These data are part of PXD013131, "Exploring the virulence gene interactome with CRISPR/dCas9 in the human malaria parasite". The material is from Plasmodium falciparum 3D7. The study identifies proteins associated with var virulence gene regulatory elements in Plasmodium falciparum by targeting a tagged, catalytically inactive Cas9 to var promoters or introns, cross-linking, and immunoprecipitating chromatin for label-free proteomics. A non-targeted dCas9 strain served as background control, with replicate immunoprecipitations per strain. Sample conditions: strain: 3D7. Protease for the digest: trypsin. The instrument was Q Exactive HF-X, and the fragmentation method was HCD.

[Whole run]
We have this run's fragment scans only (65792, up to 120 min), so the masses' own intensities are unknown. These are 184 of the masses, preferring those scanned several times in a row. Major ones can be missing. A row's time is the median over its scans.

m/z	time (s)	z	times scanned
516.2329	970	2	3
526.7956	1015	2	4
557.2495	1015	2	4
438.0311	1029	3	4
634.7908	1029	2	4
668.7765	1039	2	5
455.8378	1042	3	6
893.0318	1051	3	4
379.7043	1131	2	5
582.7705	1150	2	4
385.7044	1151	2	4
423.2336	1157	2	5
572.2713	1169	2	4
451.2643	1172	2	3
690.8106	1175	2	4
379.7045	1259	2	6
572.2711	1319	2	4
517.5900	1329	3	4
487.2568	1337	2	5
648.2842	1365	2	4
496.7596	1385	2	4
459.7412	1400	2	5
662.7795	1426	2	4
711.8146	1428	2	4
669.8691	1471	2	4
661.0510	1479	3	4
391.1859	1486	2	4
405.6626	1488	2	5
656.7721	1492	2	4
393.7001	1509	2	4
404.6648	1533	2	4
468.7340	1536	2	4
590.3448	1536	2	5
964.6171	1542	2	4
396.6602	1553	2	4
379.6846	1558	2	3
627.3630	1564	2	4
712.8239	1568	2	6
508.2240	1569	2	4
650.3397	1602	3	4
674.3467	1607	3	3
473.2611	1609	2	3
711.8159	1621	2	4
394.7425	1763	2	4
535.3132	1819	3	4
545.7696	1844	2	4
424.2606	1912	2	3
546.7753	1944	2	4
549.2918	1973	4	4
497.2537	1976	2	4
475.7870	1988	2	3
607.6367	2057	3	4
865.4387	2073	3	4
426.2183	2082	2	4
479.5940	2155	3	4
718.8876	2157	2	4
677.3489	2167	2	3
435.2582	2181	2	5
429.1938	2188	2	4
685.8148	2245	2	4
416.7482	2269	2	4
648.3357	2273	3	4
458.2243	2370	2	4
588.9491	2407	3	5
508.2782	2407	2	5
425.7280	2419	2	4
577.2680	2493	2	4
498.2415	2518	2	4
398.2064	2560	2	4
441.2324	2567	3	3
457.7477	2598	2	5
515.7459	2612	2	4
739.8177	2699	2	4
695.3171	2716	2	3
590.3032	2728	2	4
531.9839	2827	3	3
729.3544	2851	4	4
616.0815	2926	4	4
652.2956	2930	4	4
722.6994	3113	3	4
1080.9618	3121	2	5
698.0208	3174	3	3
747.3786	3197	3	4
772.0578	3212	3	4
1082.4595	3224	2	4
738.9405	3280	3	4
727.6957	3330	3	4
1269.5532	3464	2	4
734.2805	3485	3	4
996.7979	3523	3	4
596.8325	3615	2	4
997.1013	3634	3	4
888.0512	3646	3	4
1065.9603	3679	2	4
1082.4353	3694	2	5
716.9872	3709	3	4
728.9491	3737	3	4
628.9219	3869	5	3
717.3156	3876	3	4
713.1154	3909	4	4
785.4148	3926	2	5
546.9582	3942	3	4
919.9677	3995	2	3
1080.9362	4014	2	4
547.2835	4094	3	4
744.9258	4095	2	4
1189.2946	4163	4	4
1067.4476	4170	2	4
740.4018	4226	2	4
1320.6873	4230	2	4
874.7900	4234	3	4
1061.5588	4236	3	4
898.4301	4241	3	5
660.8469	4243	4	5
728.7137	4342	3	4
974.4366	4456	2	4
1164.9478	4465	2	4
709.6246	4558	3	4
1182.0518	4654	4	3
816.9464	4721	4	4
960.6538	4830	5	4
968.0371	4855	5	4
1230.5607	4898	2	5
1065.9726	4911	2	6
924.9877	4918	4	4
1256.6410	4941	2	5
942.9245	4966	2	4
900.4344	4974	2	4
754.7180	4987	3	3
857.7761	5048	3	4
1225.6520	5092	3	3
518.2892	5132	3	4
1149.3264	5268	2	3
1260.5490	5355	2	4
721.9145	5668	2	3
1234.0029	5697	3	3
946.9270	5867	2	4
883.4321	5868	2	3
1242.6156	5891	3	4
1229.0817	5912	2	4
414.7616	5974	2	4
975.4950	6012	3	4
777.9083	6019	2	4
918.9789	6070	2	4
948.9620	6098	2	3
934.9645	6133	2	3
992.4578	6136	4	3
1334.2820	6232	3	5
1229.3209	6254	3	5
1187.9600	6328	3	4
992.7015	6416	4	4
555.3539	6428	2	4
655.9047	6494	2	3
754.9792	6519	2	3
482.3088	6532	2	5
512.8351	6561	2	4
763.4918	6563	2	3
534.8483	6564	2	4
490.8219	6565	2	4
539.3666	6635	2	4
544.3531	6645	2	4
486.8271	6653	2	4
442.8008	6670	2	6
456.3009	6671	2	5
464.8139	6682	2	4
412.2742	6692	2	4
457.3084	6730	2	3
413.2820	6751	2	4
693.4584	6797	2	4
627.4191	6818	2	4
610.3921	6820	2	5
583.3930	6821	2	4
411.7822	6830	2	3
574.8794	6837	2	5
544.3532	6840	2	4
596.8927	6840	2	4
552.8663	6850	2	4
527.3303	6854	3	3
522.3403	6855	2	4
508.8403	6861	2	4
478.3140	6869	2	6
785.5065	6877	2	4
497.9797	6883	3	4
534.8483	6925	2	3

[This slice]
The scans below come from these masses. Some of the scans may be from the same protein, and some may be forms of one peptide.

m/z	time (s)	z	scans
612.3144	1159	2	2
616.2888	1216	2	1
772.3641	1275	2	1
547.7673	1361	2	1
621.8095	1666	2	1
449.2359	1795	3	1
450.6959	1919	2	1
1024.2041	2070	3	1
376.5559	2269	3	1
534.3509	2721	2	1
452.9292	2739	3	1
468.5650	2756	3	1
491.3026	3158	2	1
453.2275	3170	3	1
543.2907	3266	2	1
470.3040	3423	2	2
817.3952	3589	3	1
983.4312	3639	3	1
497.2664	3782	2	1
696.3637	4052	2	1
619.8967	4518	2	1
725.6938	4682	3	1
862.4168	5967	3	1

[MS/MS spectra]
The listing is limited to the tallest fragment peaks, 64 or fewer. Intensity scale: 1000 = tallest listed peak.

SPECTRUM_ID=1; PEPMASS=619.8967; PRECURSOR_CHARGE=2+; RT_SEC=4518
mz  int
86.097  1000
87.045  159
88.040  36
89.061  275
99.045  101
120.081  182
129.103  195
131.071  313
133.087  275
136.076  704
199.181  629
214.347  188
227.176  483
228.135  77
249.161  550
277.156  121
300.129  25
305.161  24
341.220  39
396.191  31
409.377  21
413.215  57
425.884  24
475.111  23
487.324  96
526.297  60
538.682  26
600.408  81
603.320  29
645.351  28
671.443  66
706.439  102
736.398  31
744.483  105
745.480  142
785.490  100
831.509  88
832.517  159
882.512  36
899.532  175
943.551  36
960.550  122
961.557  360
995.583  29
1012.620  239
Potential peptides: {"ILLNNAINLLK": "almost certain"}
From: rRNA (Cytosine-C(5))-methyltransferase, putative (PF3D7_1129400, Q8II69)
Peak identities: imm. L/I 86.097 | y1-H2O 129.103 | a2 199.181 | b2 227.176 | int NNA 300.129 | int LLN 341.220 | int LNNA 413.215 | y4 487.324 | y5 600.408 | y6 671.443 | y7 785.490 | y8-NH3 882.512 | y8 899.532 | y9-NH3 995.583 | y9 1012.620

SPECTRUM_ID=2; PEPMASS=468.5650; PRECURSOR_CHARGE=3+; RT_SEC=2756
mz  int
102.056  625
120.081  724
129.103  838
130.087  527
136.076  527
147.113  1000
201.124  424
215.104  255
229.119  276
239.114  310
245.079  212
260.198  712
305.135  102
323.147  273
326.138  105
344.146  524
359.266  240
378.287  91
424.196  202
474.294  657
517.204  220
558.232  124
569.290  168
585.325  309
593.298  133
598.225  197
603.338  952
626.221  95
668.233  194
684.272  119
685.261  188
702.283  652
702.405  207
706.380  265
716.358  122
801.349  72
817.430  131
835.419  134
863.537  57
Potential peptides: {"NAHTYDVEDVLK": "almost certain"}
From: P-type Ca(2+) transporter (PF3D7_0106300, Q76NN8)
Peak identities: imm. E 102.056 | y1-H2O 129.103 | y1-NH3 130.087 | imm. Y 136.076 | y1 147.113 | int VE-CO 201.124 | int DV 215.104 | int VE 229.119 | int HT 239.114 | int ED 245.079 | y2 260.198 | b3-H2O 305.135 | b3 323.147 | int DVE-H2O 326.138 | int DVE 344.146 | y3 359.266 | b4 424.196 | y4 474.294 | int HTYD 517.204 | y5-H2O 585.325 | y5 603.338 | b6-H2O 684.272 | b6-NH3 685.261 | b6 702.283 | y6 702.405 | b7 801.349 | y7 817.430

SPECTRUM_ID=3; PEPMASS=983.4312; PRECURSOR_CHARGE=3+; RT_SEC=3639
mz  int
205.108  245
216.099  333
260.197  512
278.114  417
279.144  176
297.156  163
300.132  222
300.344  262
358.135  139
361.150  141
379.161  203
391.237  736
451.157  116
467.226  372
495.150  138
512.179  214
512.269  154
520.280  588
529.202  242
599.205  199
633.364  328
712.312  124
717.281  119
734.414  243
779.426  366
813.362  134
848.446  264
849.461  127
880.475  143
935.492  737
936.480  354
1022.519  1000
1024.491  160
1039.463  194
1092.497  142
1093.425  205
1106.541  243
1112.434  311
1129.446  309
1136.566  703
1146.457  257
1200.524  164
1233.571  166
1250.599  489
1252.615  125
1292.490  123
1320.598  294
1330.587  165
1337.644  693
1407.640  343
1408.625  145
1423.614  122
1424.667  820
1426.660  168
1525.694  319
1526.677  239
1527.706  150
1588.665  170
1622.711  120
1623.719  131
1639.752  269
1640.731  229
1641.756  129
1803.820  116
Potential peptides: {"GNQNDSTNDSIYNTSSNNSSNTLEMLK": "almost certain"}
From: Importin subunit alpha (PF3D7_0812400, Q8IAW0)
Peak identities: int TN 216.099 | y2 260.197 | int YN 278.114 | b3 300.132 | int QND 358.135 | int YNT-H2O 361.150 | int YNT 379.161 | y3 391.237 | b5-NH3 512.179 | y4 520.280 | b5 529.202 | b6-NH3 599.205 | y5 633.364 | b7 717.281 | y6 734.414 | y7 848.446 | y8 935.492 | y9 1022.519 | b11-NH3 1129.446 | y10 1136.566 | b11 1146.457 | y11-NH3 1233.571 | y11 1250.599 | b12-NH3 1292.490 | y12-NH3 1320.598 | y12 1337.644 | y13-NH3 1407.640 | y13 1424.667 | y14 1525.694 | y15-NH3 1622.711 | y15-NH3 13C 1623.719 | y15 1639.752

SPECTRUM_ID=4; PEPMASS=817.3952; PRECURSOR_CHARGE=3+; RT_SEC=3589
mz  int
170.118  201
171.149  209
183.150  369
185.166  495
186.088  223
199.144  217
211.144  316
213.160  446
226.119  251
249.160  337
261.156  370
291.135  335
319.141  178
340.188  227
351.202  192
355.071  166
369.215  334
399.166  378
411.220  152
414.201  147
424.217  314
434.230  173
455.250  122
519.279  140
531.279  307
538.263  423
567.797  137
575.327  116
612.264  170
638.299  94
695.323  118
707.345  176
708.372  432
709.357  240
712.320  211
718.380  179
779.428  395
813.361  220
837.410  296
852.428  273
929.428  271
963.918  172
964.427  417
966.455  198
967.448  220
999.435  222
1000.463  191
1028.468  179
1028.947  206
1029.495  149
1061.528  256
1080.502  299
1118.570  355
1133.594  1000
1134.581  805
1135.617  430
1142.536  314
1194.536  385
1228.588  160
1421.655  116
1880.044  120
Potential peptides: {"SKDVTPWDVNINNEEGINYNK at M+1": "almost certain"}
From: tryptophan--tRNA ligase (PF3D7_1336900, Q8IDW3)
Peak identities: y2 261.156 | int PWD 399.166 | int EGIN 414.201 | y3 424.217 | b5 531.279 | y4 538.263 | y6 708.372 | y7 837.410 | b8 929.428 | y8 966.455 | y9 1080.502 | b10 1142.536 | y10 1194.536 | y12 1421.655

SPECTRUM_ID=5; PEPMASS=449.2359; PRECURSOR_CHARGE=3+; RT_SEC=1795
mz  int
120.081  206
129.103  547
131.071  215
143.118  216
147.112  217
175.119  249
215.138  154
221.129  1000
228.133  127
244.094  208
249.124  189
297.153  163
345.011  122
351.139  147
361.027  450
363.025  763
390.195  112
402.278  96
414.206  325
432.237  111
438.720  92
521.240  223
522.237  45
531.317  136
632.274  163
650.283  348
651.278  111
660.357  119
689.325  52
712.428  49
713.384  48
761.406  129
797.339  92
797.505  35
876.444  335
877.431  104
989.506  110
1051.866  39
Potential peptides: {"LNEIDTEEVKR": "almost certain"}
From: Mitochondrial-processing peptidase subunit beta, putative (PF3D7_0933600, Q8I2I2)
Peak identities: y1 175.119 | b2 228.133 | y3 402.278 | y7++ 438.720 | y4 531.317 | y5 660.357 | y6 761.406 | y7 876.444 | y8 989.506

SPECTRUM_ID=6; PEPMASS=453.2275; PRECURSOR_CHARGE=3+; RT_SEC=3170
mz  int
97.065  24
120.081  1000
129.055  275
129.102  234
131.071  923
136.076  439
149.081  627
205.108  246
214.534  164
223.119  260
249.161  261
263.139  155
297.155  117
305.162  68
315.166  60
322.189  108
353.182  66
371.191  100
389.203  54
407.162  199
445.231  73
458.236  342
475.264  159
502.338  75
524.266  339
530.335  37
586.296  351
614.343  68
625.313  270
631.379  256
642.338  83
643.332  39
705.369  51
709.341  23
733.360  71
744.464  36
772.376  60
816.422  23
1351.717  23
Potential peptides: {"RVSDQFTAMFR": "almost certain"}
From: Tubulin beta chain (PF10_0084, Q7KQL5) (or a close relative)
Peak identities: imm. F 120.081 | y2-NH3 305.162 | y2 322.189 | b4 458.236 | y4 524.266 | b5 586.296 | y5 625.313 | a6 705.369 | b6 733.360 | y6 772.376

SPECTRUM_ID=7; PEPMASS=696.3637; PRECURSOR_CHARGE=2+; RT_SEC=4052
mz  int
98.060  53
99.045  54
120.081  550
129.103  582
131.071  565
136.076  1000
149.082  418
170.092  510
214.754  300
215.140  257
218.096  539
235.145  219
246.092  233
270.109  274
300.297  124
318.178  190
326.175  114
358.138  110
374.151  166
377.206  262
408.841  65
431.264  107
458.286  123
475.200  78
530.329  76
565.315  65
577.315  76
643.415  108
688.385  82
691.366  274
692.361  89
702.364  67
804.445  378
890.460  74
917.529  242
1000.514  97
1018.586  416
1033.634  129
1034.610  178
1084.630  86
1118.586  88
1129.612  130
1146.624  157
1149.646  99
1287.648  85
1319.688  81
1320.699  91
Potential peptides: {"NMQTLLNSITEK": "almost certain"}
From: Vacuolar protein sorting-associated protein 35 (PF3D7_1110500, Q8IIQ6)
Peak identities: y1-H2O 129.103 | a2 218.096 | b2 246.092 | b3 374.151 | y3 377.206 | b4 475.200 | y10-NH3++ 565.315 | y5 577.315 | y6 691.366 | y7 804.445 | y8 917.529 | y9 1018.586 | y10-NH3 1129.612 | y10 1146.624

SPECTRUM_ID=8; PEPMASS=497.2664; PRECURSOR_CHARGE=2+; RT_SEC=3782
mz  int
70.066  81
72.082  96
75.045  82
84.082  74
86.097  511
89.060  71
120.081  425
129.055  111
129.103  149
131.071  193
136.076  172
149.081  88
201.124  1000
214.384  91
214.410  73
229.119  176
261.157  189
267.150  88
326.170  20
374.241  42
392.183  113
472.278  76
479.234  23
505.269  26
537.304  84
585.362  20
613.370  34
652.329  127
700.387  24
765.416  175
Potential peptides: {"DIIDYINK": "almost certain"}
From: Mitochondrial-processing peptidase subunit beta, putative (PF3D7_0933600, Q8I2I2)
Peak identities: imm. K-NH3 84.082 | imm. L/I 86.097 | y1-H2O 129.103 | imm. Y 136.076 | a2 201.124 | b2 229.119 | y2 261.157 | y3 374.241 | int IDY 392.183 | int IIDY 505.269 | y4 537.304 | y5 652.329 | y6 765.416

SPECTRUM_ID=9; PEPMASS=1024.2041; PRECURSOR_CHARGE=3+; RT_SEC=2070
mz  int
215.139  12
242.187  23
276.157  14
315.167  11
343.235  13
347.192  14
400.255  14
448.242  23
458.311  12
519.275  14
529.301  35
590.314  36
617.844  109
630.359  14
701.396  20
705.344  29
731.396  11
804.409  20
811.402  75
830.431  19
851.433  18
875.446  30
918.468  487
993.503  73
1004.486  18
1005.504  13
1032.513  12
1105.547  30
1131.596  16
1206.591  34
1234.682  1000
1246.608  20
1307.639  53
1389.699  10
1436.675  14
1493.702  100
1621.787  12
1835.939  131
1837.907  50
Potential peptides: none found

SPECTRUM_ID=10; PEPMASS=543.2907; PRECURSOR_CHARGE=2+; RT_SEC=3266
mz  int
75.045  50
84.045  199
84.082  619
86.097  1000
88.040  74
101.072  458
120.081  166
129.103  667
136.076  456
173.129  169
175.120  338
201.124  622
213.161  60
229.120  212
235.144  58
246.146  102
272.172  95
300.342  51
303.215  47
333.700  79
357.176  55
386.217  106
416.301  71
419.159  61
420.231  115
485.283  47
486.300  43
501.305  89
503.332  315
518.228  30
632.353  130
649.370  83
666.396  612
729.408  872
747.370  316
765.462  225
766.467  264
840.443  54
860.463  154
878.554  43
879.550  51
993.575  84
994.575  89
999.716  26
Potential peptides: {"DLQPFVNPR": "almost certain"}
From: SNF2 helicase, putative (PF3D7_0624600, C6KT82)
Peak identities: imm. Q-NH3 84.045 | imm. L/I 86.097 | a1 88.040 | imm. Q 101.072 | imm. F 120.081 | y1 175.120 | a2 201.124 | b2 229.120 | y2 272.172 | b3 357.176 | y3 386.217 | y4 485.283 | y5 632.353 | y6 729.408 | y7-NH3 840.443
Likely co-fragmented peptide: KTVTAMDIVYSLKR, 3+, precursor 542.31. Ions: y2 303.215 | y3 416.301 | b5 501.305 | y4 503.332 | y5 666.396 | b7 747.370 | y6 765.462 | b8 860.463 | y7 878.554 | y8 993.575

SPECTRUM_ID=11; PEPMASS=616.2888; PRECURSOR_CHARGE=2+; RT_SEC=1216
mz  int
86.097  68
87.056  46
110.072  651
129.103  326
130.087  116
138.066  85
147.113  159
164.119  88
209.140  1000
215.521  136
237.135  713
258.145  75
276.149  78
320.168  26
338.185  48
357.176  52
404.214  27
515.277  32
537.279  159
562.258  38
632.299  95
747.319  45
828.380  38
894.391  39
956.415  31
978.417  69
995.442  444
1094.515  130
Potential peptides: {"HVTFDNNQEK": "almost certain"}
From: Nucleosome assembly protein (PF3D7_0919000, Q8I2W3)
Peak identities: imm. N 87.056 | imm. H 110.072 | y1-H2O 129.103 | y1-NH3 130.087 | y1 147.113 | a2 209.140 | b2 237.135 | y2-H2O 258.145 | b3-H2O 320.168 | b3 338.185 | y3 404.214 | y5 632.299 | y6 747.319 | y7 894.391 | b8 956.415 | y8-NH3 978.417 | y8 995.442 | y9 1094.515

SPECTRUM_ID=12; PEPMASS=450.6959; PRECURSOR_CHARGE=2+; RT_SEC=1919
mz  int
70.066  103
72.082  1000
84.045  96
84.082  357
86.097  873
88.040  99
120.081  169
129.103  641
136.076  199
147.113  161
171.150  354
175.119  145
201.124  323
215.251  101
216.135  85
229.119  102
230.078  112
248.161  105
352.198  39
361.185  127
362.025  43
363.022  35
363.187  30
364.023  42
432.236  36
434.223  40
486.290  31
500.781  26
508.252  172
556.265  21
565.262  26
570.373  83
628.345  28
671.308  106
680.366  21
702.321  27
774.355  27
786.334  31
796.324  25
Potential peptides: {"NDYFGER": "almost certain"}
From: cGMP-dependent protein kinase (PKG, Q8I719)
Peak identities: imm. E-H2O 84.045 | imm. D 88.040 | imm. F 120.081 | imm. Y 136.076 | y1 175.119 | b2 230.078 | y3 361.185 | y4 508.252 | y5 671.308 | y6 786.334

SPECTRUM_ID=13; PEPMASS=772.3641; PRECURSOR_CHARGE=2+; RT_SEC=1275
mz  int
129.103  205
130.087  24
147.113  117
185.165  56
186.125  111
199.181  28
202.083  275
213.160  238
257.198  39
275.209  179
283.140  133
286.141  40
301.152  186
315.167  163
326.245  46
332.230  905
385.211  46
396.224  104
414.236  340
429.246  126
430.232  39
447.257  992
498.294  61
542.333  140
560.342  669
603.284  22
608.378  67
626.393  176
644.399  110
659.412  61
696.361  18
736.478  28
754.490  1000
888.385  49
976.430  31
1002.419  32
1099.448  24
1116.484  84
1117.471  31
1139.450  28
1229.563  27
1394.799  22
Potential peptides: {"SNLINNGNNNNNNK": "highly likely"}
From: SNF2 helicase, putative (PF3D7_0624600, C6KT82)
Peak identities: y1-H2O 129.103 | y1-NH3 130.087 | y1 147.113 | b2 202.083 | b3 315.167 | y5 603.284 | y8 888.385 | y10-NH3 1099.448 | y10 1116.484 | y11 1229.563

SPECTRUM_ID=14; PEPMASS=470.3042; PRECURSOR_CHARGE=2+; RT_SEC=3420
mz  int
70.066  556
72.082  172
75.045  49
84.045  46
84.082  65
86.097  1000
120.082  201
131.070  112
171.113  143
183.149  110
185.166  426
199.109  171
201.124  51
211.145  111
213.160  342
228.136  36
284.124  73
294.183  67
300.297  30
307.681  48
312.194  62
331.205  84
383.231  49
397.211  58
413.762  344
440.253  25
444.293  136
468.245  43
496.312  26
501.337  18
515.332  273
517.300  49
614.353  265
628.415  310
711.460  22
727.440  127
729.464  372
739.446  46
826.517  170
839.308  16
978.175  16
Potential peptides: {"IPTLAIGVR": "almost certain"}
From: Importin subunit alpha (PF3D7_0812400, Q8IAW0)
Peak identities: imm. P 70.066 | imm. V 72.082 | imm. L/I 86.097 | int IG 171.113 | a2 183.149 | int PT 199.109 | b2 211.145 | b3-H2O 294.183 | b3 312.194 | int PTLA 383.231 | y8++ 413.762 | y4 444.293 | b5 496.312 | y5 515.332 | y6 628.415 | y7 729.464 | y8 826.517

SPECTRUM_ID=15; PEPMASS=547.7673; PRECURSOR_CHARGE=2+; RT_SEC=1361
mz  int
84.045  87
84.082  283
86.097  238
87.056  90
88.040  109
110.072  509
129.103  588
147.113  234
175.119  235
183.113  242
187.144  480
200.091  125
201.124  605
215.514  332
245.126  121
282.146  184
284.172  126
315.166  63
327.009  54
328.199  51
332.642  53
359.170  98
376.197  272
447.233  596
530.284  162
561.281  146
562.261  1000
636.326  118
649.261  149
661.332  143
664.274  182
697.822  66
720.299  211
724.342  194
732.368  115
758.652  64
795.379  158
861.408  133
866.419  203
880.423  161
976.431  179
Potential peptides: {"EVAAYNYHK": "almost certain"}
From: SNF2 helicase, putative (PF3D7_0624600, C6KT82)
Peak identities: imm. E-H2O 84.045 | imm. K-NH3 84.082 | imm. N 87.056 | imm. H 110.072 | y1-H2O 129.103 | y1 147.113 | a2 201.124 | b3-H2O 282.146 | y2 284.172 | y3 447.233 | y4 561.281 | y5 724.342 | y6 795.379 | y7 866.419

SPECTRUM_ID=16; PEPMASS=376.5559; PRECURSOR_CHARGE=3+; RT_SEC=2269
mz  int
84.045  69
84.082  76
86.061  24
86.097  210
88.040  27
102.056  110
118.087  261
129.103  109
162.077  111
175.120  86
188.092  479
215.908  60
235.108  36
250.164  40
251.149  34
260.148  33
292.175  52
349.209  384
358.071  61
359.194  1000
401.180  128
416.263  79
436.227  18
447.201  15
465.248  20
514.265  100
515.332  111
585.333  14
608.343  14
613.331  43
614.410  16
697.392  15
Potential peptides: {"REDLVVQIR": "almost certain"}
From: Importin subunit alpha (PF3D7_0812400, Q8IAW0)
Peak identities: imm. E-H2O 84.045 | imm. L/I 86.097 | imm. D 88.040 | imm. E 102.056 | y1 175.120 | b3 401.180 | y3 416.263 | b4 514.265 | y4 515.332 | b5 613.331

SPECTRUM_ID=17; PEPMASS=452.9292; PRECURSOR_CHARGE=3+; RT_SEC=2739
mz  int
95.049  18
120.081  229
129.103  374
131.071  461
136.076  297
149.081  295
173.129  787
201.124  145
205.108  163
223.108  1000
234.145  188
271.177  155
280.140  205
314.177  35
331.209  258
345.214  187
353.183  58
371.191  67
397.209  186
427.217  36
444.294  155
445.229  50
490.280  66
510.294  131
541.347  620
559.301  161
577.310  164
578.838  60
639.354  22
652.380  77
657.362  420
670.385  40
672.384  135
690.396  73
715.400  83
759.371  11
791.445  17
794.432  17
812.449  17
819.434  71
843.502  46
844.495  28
Potential peptides: {"SLEALKELQPTK": "highly likely"}
From: P-type Ca(2+) transporter (PF3D7_0106300, Q76NN8)
Peak identities: y1-H2O 129.103 | a2 173.129 | b2 201.124 | y3 345.214 | y10++ 578.838 | y6 715.400 | y7 843.502

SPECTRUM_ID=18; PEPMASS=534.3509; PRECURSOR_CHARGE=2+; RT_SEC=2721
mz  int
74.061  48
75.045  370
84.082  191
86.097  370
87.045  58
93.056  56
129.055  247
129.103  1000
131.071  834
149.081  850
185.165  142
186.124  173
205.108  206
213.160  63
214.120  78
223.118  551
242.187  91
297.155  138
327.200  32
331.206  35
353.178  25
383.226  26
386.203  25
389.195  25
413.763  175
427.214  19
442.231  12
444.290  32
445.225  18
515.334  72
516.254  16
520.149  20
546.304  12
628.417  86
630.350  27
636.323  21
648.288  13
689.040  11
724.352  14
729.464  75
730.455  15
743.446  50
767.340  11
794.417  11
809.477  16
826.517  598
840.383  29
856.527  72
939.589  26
Relative to scan 14, this peptide measures about 128.09 Da heavier. The peaks in common include scan 14's y4, y5, y6, y7, y8 and y8++.
Potential peptides: {"KIPTLAIGVR": "almost certain"}
From: Importin subunit alpha (PF3D7_0812400, Q8IAW0)
Peak identities: imm. T 74.061 | imm. K-NH3 84.082 | imm. L/I 86.097 | b2 242.187 | y3 331.206 | y8++ 413.763 | y4 444.290 | y5 515.334 | y6 628.417 | y7 729.464 | y8 826.517 | y9 939.589

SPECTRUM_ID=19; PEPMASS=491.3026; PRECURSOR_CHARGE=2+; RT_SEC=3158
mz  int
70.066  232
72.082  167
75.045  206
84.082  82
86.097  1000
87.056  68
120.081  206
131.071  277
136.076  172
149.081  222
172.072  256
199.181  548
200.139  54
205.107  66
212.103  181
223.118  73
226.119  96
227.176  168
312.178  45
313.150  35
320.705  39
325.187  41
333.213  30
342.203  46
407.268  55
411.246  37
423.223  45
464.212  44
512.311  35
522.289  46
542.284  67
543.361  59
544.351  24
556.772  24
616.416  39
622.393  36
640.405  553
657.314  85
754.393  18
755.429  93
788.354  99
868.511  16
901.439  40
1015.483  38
Potential peptides: {"LLDPPLVSK": "almost certain"}
From: cGMP-dependent protein kinase (PKG, Q8I719)
Peak identities: imm. P 70.066 | imm. V 72.082 | imm. K-NH3 84.082 | imm. L/I 86.097 | a2 199.181 | b2 227.176 | y6++ 320.705 | y3 333.213 | b3 342.203 | int PPLV 407.268 | int LDPP 423.223 | y6-H2O 622.393 | y6 640.405 | y7 755.429 | y8 868.511
Likely co-fragmented peptide: GNVSPNIMDMVHR, 3+, precursor 490.57. Ions: b2 172.072 | y2 312.178 | y3 411.246 | y4 542.284 | y5 657.314 | y6 788.354 | y7 901.439 | y8 1015.483

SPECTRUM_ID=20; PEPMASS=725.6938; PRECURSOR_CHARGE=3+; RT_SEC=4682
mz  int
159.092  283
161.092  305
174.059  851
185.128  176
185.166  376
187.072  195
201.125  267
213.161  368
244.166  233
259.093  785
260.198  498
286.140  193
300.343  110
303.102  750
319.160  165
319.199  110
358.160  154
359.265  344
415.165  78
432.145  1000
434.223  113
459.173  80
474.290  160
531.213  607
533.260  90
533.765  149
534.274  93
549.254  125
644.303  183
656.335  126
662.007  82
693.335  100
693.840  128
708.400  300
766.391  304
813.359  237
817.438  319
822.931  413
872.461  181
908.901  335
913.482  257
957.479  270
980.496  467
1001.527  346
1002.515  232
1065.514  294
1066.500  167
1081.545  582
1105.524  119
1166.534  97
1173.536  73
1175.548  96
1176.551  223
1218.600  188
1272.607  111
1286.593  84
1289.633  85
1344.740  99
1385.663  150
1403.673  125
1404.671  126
Against scan 2, the neutral mass is about 771.39 Da heavier. Recurring here: that scan's y2, y3, y4 and y7.
Potential peptides: {"(ac)-MEEVIKNAHTYDVEDVLK": "almost certain"}
From: P-type Ca(2+) transporter (PF3D7_0106300, Q76NN8)
Peak identities: b1 174.059 | int VI-CO 185.166 | int VI 213.161 | int EE 259.093 | y2 260.198 | b2 303.102 | int EEV 358.160 | y3 359.265 | b3 432.145 | int DVED 459.173 | y4 474.290 | b4 531.213 | b5 644.303 | y12-H2O++ 693.335 | y12-NH3++ 693.840 | y13++ 766.391 | y7 817.438 | y14++ 822.931 | y15++ 872.461 | b15++ 908.901 | b8 957.479 | y8 980.496 | y17++ 1001.527 | y9 1081.545 | y10 1218.600 | y11-NH3 1272.607 | y11 1289.633 | y12-H2O 1385.663 | y12 1403.673 | y12 13C 1404.671

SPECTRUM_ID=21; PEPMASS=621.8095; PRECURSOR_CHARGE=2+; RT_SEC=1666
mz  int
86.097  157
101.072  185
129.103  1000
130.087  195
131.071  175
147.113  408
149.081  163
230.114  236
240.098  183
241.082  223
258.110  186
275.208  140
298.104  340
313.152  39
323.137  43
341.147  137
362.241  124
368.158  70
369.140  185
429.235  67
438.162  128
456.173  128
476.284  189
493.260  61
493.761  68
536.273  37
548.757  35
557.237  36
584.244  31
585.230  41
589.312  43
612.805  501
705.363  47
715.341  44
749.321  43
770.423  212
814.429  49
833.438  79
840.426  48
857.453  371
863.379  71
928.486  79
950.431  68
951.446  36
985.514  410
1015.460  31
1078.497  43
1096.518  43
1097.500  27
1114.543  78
Potential peptides: {"QEGASFFNSKK": "almost certain"}
From: 40S ribosomal protein S11, putative (PF3D7_0317600, O77381)
Peak identities: a1 101.072 | y1-H2O 129.103 | y1-NH3 130.087 | y1 147.113 | a2 230.114 | b2-H2O 240.098 | b2-NH3 241.082 | b2 258.110 | y2 275.208 | b3-NH3 298.104 | y3 362.241 | b4-H2O 368.158 | b4-NH3 369.140 | y7++ 429.235 | b5-NH3 456.173 | y4 476.284 | y9++ 493.260 | y9++ 13C 493.761 | b10++ 548.757 | prec-H2O++ 612.805 | b7-H2O 749.321 | y6 770.423 | y7-NH3 840.426 | y7 857.453 | b8-H2O 863.379 | y8 928.486 | y9 985.514 | b10-H2O 1078.497 | b10 1096.518 | y10 1114.543

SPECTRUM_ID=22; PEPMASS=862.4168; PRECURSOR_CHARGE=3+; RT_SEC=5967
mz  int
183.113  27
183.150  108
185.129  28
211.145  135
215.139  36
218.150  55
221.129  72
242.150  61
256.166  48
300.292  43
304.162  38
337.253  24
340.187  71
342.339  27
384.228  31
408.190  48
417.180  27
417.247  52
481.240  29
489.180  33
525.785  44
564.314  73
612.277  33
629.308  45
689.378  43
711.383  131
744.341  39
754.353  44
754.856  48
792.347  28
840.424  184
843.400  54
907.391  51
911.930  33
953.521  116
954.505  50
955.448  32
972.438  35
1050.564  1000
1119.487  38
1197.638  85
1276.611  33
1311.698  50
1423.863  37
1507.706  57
Potential peptides: {"AAIQNMDVESTNNFPLEFFIER": "almost certain"}
From: SNF2 helicase, putative (PF3D7_0624600, C6KT82)
Peak identities: int PL-CO 183.150 | int AI 185.129 | int PL 211.145 | int IQ 242.150 | b3 256.166 | y2 304.162 | int PLE 340.187 | b4 384.228 | y3 417.247 | b5-NH3 481.240 | int QNMD 489.180 | y8++ 525.785 | y4 564.314 | b6-NH3 612.277 | b6 629.308 | y5 711.383 | b7 744.341 | y6 840.424 | b8 843.400 | y7 953.521 | b9 972.438 | y8 1050.564 | y9 1197.638

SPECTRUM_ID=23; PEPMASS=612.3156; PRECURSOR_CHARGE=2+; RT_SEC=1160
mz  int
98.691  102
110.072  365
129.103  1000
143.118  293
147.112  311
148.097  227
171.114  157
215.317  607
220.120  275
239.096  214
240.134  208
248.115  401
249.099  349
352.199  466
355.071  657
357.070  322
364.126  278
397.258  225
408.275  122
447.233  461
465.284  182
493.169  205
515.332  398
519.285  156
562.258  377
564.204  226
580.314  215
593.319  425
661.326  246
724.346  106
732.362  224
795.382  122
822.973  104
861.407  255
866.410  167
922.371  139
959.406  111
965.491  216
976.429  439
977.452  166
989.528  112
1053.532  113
Potential peptides: {"KEVAAYNYHK at M+1": "almost certain"}
From: SNF2 helicase, putative (PF3D7_0624600, C6KT82)
Peak identities: imm. H 110.072 | y1-H2O 129.103 | y1 147.112 | b2-H2O 240.134 | y3 447.233 | y5 724.346 | y6 795.382 | y7 866.410 | y8 965.491

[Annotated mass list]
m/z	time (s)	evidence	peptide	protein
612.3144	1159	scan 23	KEVAAYNYHK at M+1	SNF2 helicase, putative (C6KT82)
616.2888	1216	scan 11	HVTFDNNQEK	Nucleosome assembly protein (Q8I2W3)
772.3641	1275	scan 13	SNLINNGNNNNNNK	SNF2 helicase, putative (C6KT82)
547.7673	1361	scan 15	EVAAYNYHK	SNF2 helicase, putative (C6KT82)
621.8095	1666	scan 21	QEGASFFNSKK	40S ribosomal protein S11, putative (O77381)
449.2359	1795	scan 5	LNEIDTEEVKR	Mitochondrial-processing peptidase subunit beta, putative (Q8I2I2)
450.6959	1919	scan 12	NDYFGER	PKG
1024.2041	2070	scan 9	not assigned	-
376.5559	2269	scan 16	REDLVVQIR	Importin subunit alpha (Q8IAW0)
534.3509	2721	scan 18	KIPTLAIGVR	Importin subunit alpha (Q8IAW0)
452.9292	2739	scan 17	SLEALKELQPTK	P-type Ca(2+) transporter (Q76NN8)
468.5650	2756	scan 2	NAHTYDVEDVLK	P-type Ca(2+) transporter (Q76NN8)
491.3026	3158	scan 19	LLDPPLVSK	PKG
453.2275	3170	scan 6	RVSDQFTAMFR	PF10_0084 (or a close relative)
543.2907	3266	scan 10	DLQPFVNPR	SNF2 helicase, putative (C6KT82)
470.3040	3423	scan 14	IPTLAIGVR	Importin subunit alpha (Q8IAW0)
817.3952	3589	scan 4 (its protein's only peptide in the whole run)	SKDVTPWDVNINNEEGINYNK at M+1	tryptophan--tRNA ligase (Q8IDW3) (rests on one peptide)
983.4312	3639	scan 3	GNQNDSTNDSIYNTSSNNSSNTLEMLK	Importin subunit alpha (Q8IAW0)
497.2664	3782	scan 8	DIIDYINK	Mitochondrial-processing peptidase subunit beta, putative (Q8I2I2)
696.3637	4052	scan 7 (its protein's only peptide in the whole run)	NMQTLLNSITEK	Vacuolar protein sorting-associated protein 35 (Q8IIQ6) (rests on one peptide)
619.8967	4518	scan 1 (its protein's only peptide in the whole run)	ILLNNAINLLK	rRNA (Cytosine-C(5))-methyltransferase, putative (Q8II69) (rests on one peptide)
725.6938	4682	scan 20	(ac)-MEEVIKNAHTYDVEDVLK	P-type Ca(2+) transporter (Q76NN8)
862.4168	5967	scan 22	AAIQNMDVESTNNFPLEFFIER	SNF2 helicase, putative (C6KT82)

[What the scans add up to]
- Scans 2, 17 and 20: 3 peptides of P-type Ca(2+) transporter (PF3D7_0106300, Q76NN8). These scans cover residues 1-18 and 121-132 of its 1228 residues.
- Scans 3, 14, 16 and 18: 4 peptides of Importin subunit alpha (PF3D7_0812400, Q8IAW0). These scans cover residues 23-31 and 65-101 of its 545 residues.
- Scans 5 and 8: 2 peptides of Mitochondrial-processing peptidase subunit beta, putative (PF3D7_0933600, Q8I2I2). These scans cover residues 209-216 and 437-447 of its 484 residues.
- Scans 10, 13, 15, 22 and 23: 5 peptides of SNF2 helicase, putative (PF3D7_0624600, C6KT82). These scans cover residues 239-247, 751-760, 1256-1277 and 2234-2247 of its 2719 residues.
- Scans 12 and 19: 2 peptides of cGMP-dependent protein kinase (PKG, Q8I719). These scans cover residues 478-484 and 810-818 of its 853 residues.